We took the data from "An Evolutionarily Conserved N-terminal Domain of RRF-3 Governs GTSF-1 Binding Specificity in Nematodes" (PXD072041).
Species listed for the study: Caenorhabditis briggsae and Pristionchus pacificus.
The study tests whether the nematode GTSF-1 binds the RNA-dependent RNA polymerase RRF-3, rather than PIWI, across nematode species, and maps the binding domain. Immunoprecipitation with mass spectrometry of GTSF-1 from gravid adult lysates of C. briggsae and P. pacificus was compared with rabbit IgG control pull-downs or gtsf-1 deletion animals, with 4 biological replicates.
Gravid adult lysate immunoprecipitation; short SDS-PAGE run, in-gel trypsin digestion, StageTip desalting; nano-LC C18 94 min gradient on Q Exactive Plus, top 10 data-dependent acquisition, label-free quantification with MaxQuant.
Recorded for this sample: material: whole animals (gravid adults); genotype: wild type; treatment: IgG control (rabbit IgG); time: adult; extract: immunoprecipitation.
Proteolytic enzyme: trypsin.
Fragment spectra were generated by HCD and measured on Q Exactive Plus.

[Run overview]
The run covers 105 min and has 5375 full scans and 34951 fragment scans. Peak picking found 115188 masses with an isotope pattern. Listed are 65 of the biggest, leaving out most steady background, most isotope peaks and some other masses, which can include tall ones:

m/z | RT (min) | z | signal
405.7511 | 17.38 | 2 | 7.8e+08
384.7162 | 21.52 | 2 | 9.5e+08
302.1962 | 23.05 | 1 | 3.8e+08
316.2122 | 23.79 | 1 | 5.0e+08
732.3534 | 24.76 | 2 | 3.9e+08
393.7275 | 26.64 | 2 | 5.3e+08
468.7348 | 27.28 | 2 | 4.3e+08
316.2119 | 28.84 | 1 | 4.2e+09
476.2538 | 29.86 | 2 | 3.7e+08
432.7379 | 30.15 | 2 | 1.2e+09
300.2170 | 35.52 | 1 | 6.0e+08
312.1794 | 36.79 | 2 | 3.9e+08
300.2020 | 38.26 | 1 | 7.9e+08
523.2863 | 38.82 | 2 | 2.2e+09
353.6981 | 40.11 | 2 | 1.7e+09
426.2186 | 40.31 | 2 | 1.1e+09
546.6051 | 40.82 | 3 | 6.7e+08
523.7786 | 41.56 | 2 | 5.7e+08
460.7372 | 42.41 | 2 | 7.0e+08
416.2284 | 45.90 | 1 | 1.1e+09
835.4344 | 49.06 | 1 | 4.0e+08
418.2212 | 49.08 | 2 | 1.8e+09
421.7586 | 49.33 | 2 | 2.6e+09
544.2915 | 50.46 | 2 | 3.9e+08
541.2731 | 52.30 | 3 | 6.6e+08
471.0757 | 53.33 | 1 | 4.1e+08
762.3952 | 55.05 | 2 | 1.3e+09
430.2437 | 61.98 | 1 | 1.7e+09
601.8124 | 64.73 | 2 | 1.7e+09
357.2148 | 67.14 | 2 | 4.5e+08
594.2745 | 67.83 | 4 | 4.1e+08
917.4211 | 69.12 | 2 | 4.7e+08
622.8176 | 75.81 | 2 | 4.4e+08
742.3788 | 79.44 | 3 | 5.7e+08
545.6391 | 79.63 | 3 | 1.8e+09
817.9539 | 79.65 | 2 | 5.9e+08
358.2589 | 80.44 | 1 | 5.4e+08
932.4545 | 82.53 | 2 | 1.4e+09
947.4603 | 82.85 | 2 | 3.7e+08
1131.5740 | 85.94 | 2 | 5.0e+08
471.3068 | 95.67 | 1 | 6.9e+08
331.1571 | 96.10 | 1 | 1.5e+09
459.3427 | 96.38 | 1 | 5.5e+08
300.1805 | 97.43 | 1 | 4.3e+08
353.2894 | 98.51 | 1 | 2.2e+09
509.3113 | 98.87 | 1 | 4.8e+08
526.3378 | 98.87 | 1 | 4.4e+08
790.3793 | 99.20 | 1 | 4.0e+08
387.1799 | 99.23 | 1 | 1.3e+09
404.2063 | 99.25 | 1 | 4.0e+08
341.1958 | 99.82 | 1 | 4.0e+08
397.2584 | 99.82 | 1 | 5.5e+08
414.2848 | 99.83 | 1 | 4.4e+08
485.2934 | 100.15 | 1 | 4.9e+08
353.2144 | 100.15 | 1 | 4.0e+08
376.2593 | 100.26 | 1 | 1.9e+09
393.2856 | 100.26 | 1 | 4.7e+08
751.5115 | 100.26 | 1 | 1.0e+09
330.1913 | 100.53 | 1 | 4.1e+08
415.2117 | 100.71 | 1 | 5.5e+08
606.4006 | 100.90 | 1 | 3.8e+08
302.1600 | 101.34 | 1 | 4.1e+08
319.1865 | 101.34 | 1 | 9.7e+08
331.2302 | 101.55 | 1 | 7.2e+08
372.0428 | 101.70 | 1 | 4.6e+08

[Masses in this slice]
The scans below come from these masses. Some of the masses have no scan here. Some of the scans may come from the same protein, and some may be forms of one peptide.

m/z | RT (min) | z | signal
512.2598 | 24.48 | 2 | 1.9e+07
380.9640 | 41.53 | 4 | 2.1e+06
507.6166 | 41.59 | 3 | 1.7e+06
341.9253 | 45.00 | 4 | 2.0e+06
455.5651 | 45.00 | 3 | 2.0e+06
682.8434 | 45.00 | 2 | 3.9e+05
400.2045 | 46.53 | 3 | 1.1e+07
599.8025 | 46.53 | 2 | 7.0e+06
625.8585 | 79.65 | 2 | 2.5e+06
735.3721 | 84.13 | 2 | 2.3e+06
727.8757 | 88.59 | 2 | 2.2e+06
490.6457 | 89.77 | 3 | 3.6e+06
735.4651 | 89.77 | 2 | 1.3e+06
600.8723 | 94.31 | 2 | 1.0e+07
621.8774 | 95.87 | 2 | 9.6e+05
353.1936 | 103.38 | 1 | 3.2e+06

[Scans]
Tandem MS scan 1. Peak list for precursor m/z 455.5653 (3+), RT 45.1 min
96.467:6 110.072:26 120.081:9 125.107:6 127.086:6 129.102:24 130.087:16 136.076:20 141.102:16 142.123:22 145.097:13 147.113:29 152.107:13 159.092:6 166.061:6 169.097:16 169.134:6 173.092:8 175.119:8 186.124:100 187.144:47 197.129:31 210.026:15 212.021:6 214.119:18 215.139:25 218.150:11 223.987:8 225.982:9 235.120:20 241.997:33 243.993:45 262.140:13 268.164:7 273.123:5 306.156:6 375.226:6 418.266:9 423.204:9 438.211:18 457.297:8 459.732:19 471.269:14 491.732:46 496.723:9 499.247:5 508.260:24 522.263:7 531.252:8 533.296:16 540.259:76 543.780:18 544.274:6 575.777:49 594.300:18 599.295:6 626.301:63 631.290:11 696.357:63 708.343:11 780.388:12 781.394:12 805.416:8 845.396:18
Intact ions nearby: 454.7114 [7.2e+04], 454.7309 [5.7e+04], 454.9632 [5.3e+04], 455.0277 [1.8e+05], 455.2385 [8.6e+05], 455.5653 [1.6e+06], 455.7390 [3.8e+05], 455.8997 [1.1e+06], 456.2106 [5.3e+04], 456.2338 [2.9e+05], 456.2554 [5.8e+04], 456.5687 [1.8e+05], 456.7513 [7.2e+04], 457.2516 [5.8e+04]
Annotated peaks:
147.113	y1
262.140	y2
375.226	y3
522.263	y4
708.343	y5
845.396	y6
423.204	y6^2
491.732	y7^2
540.259	y8^2
575.777	y9^2
626.301	y10^2
215.139	b2
129.102	y1-H2O
130.087	y1-NH3
781.394	y6-CH4SO
459.732	y7-CH4SO^2
508.260	y8-CH4SO^2
531.252	y8-H2O^2
543.780	y9-CH4SO^2
594.300	y10-CH4SO^2
197.129	b2-H2O
268.164	b3-H2O
187.144	a2
141.102	internal-AP-CO
145.097	internal-TA-CO
169.097	internal-AP
173.092	internal-TA
235.120	internal-PH
306.156	internal-APH
110.072	imm. H
159.092	imm. W
Call: LTAPHHWM(+15.99)LDK
Est. probability: 99%
Source protein: Small ribosomal subunit protein eS4 (WBGene00272273, A0A2A6B4I6, Pristionchus pacificus)

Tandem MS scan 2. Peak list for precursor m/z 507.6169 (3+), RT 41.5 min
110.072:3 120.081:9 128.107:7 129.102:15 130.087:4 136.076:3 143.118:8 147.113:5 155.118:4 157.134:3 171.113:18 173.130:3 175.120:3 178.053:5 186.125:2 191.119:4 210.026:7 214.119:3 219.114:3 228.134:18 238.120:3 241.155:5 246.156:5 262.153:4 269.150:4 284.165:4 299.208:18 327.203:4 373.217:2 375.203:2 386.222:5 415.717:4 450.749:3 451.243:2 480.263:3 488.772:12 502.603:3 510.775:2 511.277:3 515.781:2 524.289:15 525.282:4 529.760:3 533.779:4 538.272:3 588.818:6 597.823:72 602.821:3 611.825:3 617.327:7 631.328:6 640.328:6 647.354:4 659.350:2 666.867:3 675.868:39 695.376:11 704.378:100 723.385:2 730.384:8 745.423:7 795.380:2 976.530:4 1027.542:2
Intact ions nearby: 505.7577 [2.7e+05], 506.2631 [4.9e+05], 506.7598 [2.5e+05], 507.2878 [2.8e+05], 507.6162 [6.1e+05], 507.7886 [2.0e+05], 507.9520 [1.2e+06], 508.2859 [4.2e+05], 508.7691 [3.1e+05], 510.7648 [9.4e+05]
Annotated peaks:
147.113	y1
191.119	y3^2
525.282	y5
723.385	y7
976.530	y9
488.772	y9^2
524.289	y10^2
597.823	y11^2
647.354	y12^2
675.868	y13^2
704.378	y14^2
171.113	b2
228.134	b3
327.203	b4
129.102	y1-H2O
130.087	y1-NH3
515.781	y10-NH3^2
588.818	y11-H2O^2
666.867	y13-H2O^2
695.376	y14-H2O^2
143.118	a2
299.208	a4
214.119	internal-GGV
219.114	internal-FA
375.203	internal-GVFA
110.072	imm. H
120.081	imm. F
Call: LGGVFAPRPTSGPHK
Est. probability: 99%
Source protein: Small ribosomal subunit protein eS4 (WBGene00272273, A0A2A6B4I6, Pristionchus pacificus)

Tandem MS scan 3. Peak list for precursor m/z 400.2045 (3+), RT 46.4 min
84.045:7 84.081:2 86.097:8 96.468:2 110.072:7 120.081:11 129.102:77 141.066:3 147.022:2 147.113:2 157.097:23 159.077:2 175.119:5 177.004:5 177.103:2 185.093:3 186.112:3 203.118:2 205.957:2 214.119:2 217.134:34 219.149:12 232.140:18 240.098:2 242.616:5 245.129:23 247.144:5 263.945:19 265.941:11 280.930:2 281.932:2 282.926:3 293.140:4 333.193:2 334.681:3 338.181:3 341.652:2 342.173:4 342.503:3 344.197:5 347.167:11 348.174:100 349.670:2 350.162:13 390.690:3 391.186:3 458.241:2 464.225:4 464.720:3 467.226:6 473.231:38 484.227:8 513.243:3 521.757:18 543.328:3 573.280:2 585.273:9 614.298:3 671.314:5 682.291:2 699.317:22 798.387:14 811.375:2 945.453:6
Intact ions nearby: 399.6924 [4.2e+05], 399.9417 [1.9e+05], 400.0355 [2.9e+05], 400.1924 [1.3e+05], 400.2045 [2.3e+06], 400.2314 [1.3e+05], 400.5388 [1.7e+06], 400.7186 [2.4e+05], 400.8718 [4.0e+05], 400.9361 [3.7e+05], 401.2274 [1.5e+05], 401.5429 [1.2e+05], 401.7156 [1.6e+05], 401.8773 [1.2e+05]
Annotated peaks:
175.119	y1
232.140	y2
347.167	y3
484.227	y4
242.616	y4^2
585.273	y5
293.140	y5^2
699.317	y6
350.162	y6^2
798.387	y7
945.453	y8
473.231	y8^2
521.757	y9^2
348.174	y9^3
157.097	b2
682.291	y6-NH3
341.652	y6-NH3^2
390.690	y7-H2O^2
391.186	y7-NH3^2
464.225	y8-H2O^2
464.720	y8-NH3^2
513.243	y9-NH3^2
129.102	a2
214.119	internal-VN
217.134	internal-PF-CO
219.149	internal-FV-CO
245.129	internal-PF
247.144	internal-FV
344.197	internal-VPF
458.241	internal-PFVN
110.072	imm. H
120.081	imm. F
Call: GVPFVNTHDGR
Est. probability: 99%
Source protein: Small ribosomal subunit protein eS4 (WBGene00272273, A0A2A6B4I6, Pristionchus pacificus)

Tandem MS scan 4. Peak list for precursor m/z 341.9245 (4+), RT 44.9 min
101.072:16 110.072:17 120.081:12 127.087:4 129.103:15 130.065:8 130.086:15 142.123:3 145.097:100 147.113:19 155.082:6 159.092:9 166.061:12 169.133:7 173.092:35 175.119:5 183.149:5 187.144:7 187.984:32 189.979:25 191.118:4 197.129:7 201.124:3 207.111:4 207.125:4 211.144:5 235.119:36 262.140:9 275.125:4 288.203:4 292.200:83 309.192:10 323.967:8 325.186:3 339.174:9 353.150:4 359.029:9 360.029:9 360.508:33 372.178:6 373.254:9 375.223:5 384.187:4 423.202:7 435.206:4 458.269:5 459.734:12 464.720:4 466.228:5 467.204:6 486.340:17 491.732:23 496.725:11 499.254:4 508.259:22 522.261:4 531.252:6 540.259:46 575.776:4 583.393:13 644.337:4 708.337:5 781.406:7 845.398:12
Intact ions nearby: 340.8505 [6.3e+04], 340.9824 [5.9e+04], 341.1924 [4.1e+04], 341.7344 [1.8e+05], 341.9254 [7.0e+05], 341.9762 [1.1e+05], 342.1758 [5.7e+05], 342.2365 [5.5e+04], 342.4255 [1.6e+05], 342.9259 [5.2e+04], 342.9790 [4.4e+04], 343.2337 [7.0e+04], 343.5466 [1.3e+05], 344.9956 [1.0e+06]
The same neutral mass as scan 1, in a different charge state and at about the same time. Shared peaks include scan 1's y3, y4, y5, y6, y6^2, y7^2, y8^2 and y9^2.
Annotated peaks:
147.113	y1
262.140	y2
375.223	y3
522.261	y4
708.337	y5
845.398	y6
423.202	y6^2
491.732	y7^2
540.259	y8^2
360.508	y8^3
575.776	y9^2
384.187	y9^3
129.103	y1-H2O
130.086	y1-NH3
644.337	y5-CH4SO
459.734	y7-CH4SO^2
508.259	y8-CH4SO^2
531.252	y8-H2O^2
197.129	b2-H2O
187.144	a2
372.178	internal-PHH
110.072	imm. H
159.092	imm. W
Call: LTAPHHWM(+15.99)LDK
Est. probability: 99%
Source protein: Small ribosomal subunit protein eS4 (WBGene00272273, A0A2A6B4I6, Pristionchus pacificus)

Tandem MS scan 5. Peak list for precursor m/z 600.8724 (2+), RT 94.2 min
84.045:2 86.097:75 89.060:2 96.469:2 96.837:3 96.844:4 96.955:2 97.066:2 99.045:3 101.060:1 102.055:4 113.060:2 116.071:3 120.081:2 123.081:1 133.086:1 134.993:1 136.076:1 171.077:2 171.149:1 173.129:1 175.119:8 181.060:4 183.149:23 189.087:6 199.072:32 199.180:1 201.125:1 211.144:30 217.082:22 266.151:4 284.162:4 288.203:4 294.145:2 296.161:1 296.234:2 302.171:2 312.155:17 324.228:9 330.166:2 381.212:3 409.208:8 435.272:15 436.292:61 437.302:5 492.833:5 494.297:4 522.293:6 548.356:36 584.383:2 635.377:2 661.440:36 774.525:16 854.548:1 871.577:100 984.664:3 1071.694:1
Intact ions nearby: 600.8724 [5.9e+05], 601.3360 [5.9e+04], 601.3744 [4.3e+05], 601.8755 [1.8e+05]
Annotated peaks:
175.119	y1
288.203	y2
435.272	y3
548.356	y4
661.440	y5
774.525	y6
871.577	y7
436.292	y7^2
984.664	y8
492.833	y8^2
1071.694	y9
217.082	b2
330.166	b3
854.548	y7-NH3
199.072	b2-H2O
312.155	b3-H2O
409.208	b4-H2O
522.293	b5-H2O
635.377	b6-H2O
102.055	a1
189.087	a2
302.171	a3
173.129	internal-SL-CO
183.149	internal-LP-CO
201.125	internal-SL
211.144	internal-LP
324.228	internal-LPL
584.383	internal-PLILF
84.045	imm. E-H2O
86.097	imm. L/I
120.081	imm. F
Call: ESLPLILFLR
Est. probability: 99%
Source protein: Small ribosomal subunit protein eS4 (WBGene00272273, A0A2A6B4I6, Pristionchus pacificus)

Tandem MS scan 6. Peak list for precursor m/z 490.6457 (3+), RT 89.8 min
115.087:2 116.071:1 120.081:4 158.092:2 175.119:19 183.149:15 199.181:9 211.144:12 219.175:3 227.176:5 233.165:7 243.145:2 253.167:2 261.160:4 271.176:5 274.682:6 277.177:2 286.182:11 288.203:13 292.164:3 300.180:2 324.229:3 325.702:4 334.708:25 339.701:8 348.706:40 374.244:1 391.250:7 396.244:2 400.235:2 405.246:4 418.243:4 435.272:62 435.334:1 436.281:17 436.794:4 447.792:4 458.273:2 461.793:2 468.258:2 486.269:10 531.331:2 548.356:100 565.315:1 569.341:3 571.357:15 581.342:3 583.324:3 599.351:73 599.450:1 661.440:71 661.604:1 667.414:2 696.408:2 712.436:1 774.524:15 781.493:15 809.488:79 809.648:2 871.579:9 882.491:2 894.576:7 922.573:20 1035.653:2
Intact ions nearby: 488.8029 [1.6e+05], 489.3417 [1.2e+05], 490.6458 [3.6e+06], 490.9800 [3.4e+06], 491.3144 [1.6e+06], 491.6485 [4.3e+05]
Compared with scan 5, this peptide measures about 269.19 Da heavier. Recurring here: scan 5's y1, y2, y3, y4, y5, y6 and y7. Shifted by that mass: that scan's b2 to 486.269 (b4 here), b3 to 599.351 (b5 here).
Annotated peaks:
175.119	y1
288.203	y2
435.272	y3
548.356	y4
274.682	y4^2
661.440	y5
774.524	y6
871.579	y7
486.269	b4
599.351	b5
300.180	b5^2
696.408	b6
348.706	b6^2
809.488	b7
405.246	b7^2
922.573	b8
461.793	b8^2
1035.653	b9
158.092	y1-NH3
271.176	y2-NH3
418.243	y3-NH3
531.331	y4-NH3
253.167	b2-NH3
468.258	b4-H2O
581.342	b5-H2O
339.701	b6-H2O^2
396.244	b7-H2O^2
458.273	a4
571.357	a5
781.493	a7
894.576	a8
183.149	internal-LP-CO
199.181	internal-LI-CO
211.144	internal-LP
227.176	internal-LI
233.165	internal-LF-CO
261.160	internal-LF
324.229	internal-LPL
374.244	internal-ILF
120.081	imm. F
Call: LRESLPLILFLR
Est. probability: 99%
Source protein: Small ribosomal subunit protein eS4 (WBGene00272273, A0A2A6B4I6, Pristionchus pacificus)

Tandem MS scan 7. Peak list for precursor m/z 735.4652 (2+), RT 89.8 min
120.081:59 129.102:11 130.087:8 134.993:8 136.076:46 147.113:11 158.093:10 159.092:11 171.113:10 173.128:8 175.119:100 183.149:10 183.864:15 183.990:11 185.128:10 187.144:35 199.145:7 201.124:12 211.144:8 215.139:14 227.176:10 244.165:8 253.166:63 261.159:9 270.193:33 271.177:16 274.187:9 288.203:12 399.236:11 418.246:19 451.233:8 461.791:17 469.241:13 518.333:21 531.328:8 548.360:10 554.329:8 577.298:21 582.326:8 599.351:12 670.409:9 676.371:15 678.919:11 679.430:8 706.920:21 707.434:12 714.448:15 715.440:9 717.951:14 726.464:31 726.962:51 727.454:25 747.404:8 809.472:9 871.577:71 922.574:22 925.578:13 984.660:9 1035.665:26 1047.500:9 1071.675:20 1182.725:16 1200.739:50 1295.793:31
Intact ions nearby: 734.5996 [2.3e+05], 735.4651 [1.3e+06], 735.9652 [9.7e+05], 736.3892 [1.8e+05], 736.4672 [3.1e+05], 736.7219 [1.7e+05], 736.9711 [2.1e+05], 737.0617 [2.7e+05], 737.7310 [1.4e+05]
Same neutral mass as scan 6, in a different charge state and at about the same time. Recurring here: scan 6's b5, b8, b8^2, b9, y1, y2, y4 and y7.
Annotated peaks:
175.119	y1
288.203	y2
548.360	y4
871.577	y7
984.660	y8
1200.739	y10
678.919	y11^2
270.193	b2
399.236	b3
599.351	b5
922.574	b8
461.791	b8^2
1035.665	b9
518.333	b9^2
1182.725	b10
158.093	y1-NH3
271.177	y2-NH3
418.246	y3-NH3
531.328	y4-NH3
670.409	y11-NH3^2
253.166	b2-NH3
469.241	b4-NH3
582.326	b5-NH3
726.464	precursor-H2O^2
173.128	internal-SL-CO
183.149	internal-LP-CO
201.124	internal-SL
211.144	internal-LP
227.176	internal-LI
261.159	internal-LF
120.081	imm. F
726.962	precursor-H2O^2+i
Call: LRESLPLILFLR
Est. probability: 99%
Source protein: Small ribosomal subunit protein eS4 (WBGene00272273, A0A2A6B4I6, Pristionchus pacificus)

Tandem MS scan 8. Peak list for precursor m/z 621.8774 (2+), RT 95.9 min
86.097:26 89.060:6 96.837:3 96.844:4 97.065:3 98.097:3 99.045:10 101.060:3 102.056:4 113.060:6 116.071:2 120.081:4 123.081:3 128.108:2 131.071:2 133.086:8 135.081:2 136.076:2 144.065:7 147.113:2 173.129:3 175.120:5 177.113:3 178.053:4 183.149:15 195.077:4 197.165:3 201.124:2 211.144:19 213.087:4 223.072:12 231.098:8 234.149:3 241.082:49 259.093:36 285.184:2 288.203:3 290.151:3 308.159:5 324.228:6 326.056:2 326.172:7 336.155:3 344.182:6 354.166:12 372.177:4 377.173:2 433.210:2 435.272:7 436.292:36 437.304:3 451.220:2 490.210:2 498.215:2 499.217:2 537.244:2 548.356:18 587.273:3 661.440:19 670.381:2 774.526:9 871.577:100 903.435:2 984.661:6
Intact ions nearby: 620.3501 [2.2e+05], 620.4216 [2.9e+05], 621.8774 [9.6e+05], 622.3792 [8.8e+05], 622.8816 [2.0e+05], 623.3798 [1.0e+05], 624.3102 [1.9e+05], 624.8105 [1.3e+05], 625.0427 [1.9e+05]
Compared with scan 5, the neutral mass is about 42.01 Da heavier. The peaks in common include scan 5's y2, y3, y4, y5, y6, y7, y7^2 and y8. Moved by the same mass: that scan's b2 to 259.093, b3 to 372.177.
Annotated peaks:
175.120	y1
288.203	y2
435.272	y3
548.356	y4
661.440	y5
774.526	y6
871.577	y7
436.292	y7^2
984.661	y8
259.093	b2
372.177	b3
241.082	b2-H2O
354.166	b3-H2O
451.220	b4-H2O
144.065	a1
231.098	a2
344.182	a3
173.129	internal-SL-CO
183.149	internal-LP-CO
201.124	internal-SL
211.144	internal-LP
324.228	internal-LPL
86.097	imm. L/I
102.056	imm. E
120.081	imm. F
Call: (+42.01)-ESLPLILFLR
Est. probability: 80%
Runners-up: none of these - 20%
Source protein: Small ribosomal subunit protein eS4 (WBGene00272273, A0A2A6B4I6, Pristionchus pacificus), if the peptide is right

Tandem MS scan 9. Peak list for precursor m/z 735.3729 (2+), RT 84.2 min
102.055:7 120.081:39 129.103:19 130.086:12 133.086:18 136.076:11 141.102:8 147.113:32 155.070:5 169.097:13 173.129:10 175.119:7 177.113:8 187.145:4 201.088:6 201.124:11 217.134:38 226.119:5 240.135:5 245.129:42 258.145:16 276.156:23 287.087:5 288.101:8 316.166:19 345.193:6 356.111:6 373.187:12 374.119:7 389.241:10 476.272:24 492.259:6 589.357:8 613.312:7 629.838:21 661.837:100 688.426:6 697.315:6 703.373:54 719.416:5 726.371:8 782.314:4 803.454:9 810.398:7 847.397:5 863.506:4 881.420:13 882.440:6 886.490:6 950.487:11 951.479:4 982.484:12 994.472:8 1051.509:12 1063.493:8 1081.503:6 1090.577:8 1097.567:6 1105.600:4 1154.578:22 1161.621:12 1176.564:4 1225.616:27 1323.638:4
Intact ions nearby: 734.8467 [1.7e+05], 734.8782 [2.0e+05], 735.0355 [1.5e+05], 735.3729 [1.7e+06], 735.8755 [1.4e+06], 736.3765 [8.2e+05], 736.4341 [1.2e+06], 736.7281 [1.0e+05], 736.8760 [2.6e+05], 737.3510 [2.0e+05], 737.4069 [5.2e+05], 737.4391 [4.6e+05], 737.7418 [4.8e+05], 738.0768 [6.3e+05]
Annotated peaks:
147.113	y1
276.156	y2
389.241	y3
476.272	y4
589.357	y5
688.426	y6
803.454	y7
950.487	y8
1154.578	y10
1225.616	y11
613.312	y11^2
661.837	y12^2
245.129	b2
316.166	b3
373.187	b4
782.314	b7
994.472	b9
1081.503	b10
1323.638	b12
129.103	y1-H2O
130.086	y1-NH3
258.145	y2-H2O
886.490	y8-CH4SO
1090.577	y10-CH4SO
1161.621	y11-CH4SO
629.838	y12-CH4SO^2
1063.493	b10-H2O
217.134	a2
345.193	a4
703.373	precursor-CH4SO^2
726.371	precursor-H2O^2
141.102	internal-PA-CO
169.097	internal-PA
173.129	internal-IS-CO
201.124	internal-IS
226.119	internal-PAG
102.055	imm. E
120.081	imm. F
Call: FPAGFM(+15.99)DVISIEK
Est. probability: 99%
Source protein: Small ribosomal subunit protein eS4 (WBGene00272273, A0A2A6B4I6, Pristionchus pacificus)

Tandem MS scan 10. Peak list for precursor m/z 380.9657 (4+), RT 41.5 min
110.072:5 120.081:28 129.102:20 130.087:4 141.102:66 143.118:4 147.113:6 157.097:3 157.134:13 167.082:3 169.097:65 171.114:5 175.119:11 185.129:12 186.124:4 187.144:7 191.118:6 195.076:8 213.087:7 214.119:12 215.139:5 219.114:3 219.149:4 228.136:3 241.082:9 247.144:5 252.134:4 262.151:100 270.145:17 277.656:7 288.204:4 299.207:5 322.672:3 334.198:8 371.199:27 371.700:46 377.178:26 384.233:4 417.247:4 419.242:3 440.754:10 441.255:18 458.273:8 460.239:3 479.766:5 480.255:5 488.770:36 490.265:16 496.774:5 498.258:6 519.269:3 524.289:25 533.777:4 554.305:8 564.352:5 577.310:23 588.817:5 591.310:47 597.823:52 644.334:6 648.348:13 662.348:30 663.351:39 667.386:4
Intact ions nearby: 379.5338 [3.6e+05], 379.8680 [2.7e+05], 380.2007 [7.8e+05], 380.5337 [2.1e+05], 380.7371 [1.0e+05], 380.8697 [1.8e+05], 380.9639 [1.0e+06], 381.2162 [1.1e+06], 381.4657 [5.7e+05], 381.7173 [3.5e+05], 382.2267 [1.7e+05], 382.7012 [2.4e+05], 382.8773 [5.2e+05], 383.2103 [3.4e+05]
The same neutral mass as scan 2, at another charge and at about the same time. The peaks in common include that scan's b2, b3, y1, y3^2, y9^2, y10^2 and y11^2.
Annotated peaks:
147.113	y1
191.118	y3^2
488.770	y9^2
524.289	y10^2
597.823	y11^2
171.114	b2
228.136	b3
129.102	y1-H2O
130.087	y1-NH3
479.766	y9-H2O^2
480.255	y9-NH3^2
588.817	y11-H2O^2
143.118	a2
214.119	internal-GGV
110.072	imm. H
120.081	imm. F
Call: LGGVFAPRPTSGPHK
Est. probability: 99%
Source protein: Small ribosomal subunit protein eS4 (WBGene00272273, A0A2A6B4I6, Pristionchus pacificus)

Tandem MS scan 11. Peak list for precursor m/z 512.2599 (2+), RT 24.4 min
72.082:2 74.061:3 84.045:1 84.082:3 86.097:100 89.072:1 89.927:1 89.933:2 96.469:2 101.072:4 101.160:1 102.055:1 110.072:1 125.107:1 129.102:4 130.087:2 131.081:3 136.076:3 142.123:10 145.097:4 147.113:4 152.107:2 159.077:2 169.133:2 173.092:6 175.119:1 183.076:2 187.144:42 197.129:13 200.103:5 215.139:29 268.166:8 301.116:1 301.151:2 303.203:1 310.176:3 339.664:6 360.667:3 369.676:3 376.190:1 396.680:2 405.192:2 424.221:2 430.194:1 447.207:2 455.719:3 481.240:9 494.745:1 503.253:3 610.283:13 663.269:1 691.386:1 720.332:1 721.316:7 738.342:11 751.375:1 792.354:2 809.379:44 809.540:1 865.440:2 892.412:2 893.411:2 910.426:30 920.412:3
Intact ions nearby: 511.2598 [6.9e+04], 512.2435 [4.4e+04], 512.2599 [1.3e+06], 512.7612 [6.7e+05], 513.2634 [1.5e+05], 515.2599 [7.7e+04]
Annotated peaks:
147.113	y1
310.176	y2
424.221	y3
481.240	y4
610.283	y5
738.342	y6
369.676	y6^2
809.379	y7
405.192	y7^2
910.426	y8
455.719	y8^2
215.139	b2
129.102	y1-H2O
130.087	y1-NH3
720.332	y6-H2O
721.316	y6-NH3
360.667	y6-H2O^2
792.354	y7-NH3
396.680	y7-NH3^2
892.412	y8-H2O
447.207	y8-NH3^2
197.129	b2-H2O
268.166	b3-H2O
187.144	a2
503.253	precursor-H2O^2
145.097	internal-TA-CO
173.092	internal-TA
200.103	internal-AQ
301.116	internal-EGN
301.151	internal-TAQ
430.194	internal-TAQE
74.061	imm. T
84.045	imm. E-H2O
84.082	imm. K-NH3
86.097	imm. L/I
101.072	imm. Q
102.055	imm. E
136.076	imm. Y
893.411	y8-H2O+i
Call: ITAQEGNYK
Est. probability: 99%
Source protein: Small ribosomal subunit protein eS4 (WBGene00272273, A0A2A6B4I6, Pristionchus pacificus)

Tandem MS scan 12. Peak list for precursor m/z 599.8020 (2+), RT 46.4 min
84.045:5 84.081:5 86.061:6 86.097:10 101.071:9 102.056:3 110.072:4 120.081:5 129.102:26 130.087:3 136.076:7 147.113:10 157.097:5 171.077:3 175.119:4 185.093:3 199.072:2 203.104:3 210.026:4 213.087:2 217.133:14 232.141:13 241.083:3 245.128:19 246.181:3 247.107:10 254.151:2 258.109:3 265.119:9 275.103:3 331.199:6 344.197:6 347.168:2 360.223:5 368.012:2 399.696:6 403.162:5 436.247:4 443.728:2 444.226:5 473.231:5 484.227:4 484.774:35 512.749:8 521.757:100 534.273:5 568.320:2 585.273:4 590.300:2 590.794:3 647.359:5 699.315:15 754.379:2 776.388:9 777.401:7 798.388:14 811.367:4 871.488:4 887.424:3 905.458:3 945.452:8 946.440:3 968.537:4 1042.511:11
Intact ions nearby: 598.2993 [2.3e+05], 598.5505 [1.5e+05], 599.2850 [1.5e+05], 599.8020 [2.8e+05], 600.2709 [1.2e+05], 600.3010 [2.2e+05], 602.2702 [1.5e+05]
Same neutral mass as scan 3, in a different charge state and at about the same time. The peaks in common include that scan's y3, y4, y5, y6, y7, y8, y8^2 and y9^2.
Annotated peaks:
175.119	y1
232.141	y2
347.168	y3
484.227	y4
585.273	y5
699.315	y6
798.388	y7
399.696	y7^2
945.452	y8
473.231	y8^2
1042.511	y9
521.757	y9^2
157.097	b2
254.151	b3
512.749	b10^2
129.102	a2
590.794	precursor-H2O^2
217.133	internal-PF-CO
245.128	internal-PF
344.197	internal-VPF
110.072	imm. H
120.081	imm. F
Call: GVPFVNTHDGR
Est. probability: 99%
Source protein: Small ribosomal subunit protein eS4 (WBGene00272273, A0A2A6B4I6, Pristionchus pacificus)

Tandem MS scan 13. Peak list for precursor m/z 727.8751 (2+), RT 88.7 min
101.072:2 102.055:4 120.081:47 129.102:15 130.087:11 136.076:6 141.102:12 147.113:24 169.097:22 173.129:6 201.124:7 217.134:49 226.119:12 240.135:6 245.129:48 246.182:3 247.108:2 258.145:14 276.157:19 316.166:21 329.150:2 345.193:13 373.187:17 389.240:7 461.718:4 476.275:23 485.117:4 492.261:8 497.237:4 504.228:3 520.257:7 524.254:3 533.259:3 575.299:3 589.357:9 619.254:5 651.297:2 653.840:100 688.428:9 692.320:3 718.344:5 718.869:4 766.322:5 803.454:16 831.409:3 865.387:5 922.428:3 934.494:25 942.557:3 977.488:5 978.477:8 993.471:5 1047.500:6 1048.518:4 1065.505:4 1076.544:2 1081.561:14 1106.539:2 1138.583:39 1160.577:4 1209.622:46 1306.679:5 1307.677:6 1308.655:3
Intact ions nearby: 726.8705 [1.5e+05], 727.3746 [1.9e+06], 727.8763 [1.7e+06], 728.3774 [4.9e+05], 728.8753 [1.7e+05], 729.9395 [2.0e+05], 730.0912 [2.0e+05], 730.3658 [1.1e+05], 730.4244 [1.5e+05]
Annotated peaks:
147.113	y1
276.157	y2
389.240	y3
476.275	y4
589.357	y5
688.428	y6
803.454	y7
934.494	y8
1081.561	y9
1138.583	y10
1209.622	y11
1306.679	y12
653.840	y12^2
245.129	b2
316.166	b3
373.187	b4
520.257	b5
651.297	b6
766.322	b7
865.387	b8
978.477	b9
1065.505	b10
129.102	y1-H2O
130.087	y1-NH3
258.145	y2-H2O
1047.500	b10-H2O
1160.577	b11-H2O
217.134	a2
345.193	a4
492.261	a5
141.102	internal-PA-CO
169.097	internal-PA
173.129	internal-IS-CO
201.124	internal-IS
226.119	internal-PAG
504.228	internal-PAGFM
619.254	internal-PAGFMD
102.055	imm. E
120.081	imm. F
1307.677	y12+i
Call: FPAGFMDVISIEK at M+1
Est. probability: 99%
Source protein: Small ribosomal subunit protein eS4 (WBGene00272273, A0A2A6B4I6, Pristionchus pacificus)

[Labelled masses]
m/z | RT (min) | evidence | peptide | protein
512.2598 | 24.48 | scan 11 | ITAQEGNYK | Small ribosomal subunit protein eS4 (A0A2A6B4I6)
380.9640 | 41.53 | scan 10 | LGGVFAPRPTSGPHK | Small ribosomal subunit protein eS4 (A0A2A6B4I6)
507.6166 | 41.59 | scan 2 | LGGVFAPRPTSGPHK | Small ribosomal subunit protein eS4 (A0A2A6B4I6)
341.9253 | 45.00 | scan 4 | LTAPHHWM(+15.99)LDK | Small ribosomal subunit protein eS4 (A0A2A6B4I6)
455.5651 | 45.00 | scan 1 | LTAPHHWM(+15.99)LDK | Small ribosomal subunit protein eS4 (A0A2A6B4I6)
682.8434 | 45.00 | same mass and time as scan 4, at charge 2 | LTAPHHWM(+15.99)LDK | Small ribosomal subunit protein eS4 (A0A2A6B4I6)
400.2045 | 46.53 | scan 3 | GVPFVNTHDGR | Small ribosomal subunit protein eS4 (A0A2A6B4I6)
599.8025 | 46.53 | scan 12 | GVPFVNTHDGR | Small ribosomal subunit protein eS4 (A0A2A6B4I6)
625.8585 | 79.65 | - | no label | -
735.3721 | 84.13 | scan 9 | FPAGFM(+15.99)DVISIEK | Small ribosomal subunit protein eS4 (A0A2A6B4I6)
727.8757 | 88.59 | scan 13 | FPAGFMDVISIEK at M+1 | Small ribosomal subunit protein eS4 (A0A2A6B4I6)
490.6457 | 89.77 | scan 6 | LRESLPLILFLR | Small ribosomal subunit protein eS4 (A0A2A6B4I6)
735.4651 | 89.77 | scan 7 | LRESLPLILFLR | Small ribosomal subunit protein eS4 (A0A2A6B4I6)
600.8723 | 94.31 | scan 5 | ESLPLILFLR | Small ribosomal subunit protein eS4 (A0A2A6B4I6)
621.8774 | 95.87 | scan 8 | (+42.01)-ESLPLILFLR (uncertain) | Small ribosomal subunit protein eS4 (A0A2A6B4I6), if the peptide is right
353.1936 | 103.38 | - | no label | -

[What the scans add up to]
- Scans 1, 2, 3, 4, 5, 6, 7, 9, 10, 11, 12 and 13: 7 peptides of Small ribosomal subunit protein eS4 (WBGene00272273, A0A2A6B4I6, Pristionchus pacificus). These scans cover residues 12-49, 82-94, 114-122 and 135-145 of its 550 residues. Scan 8 may belong here too.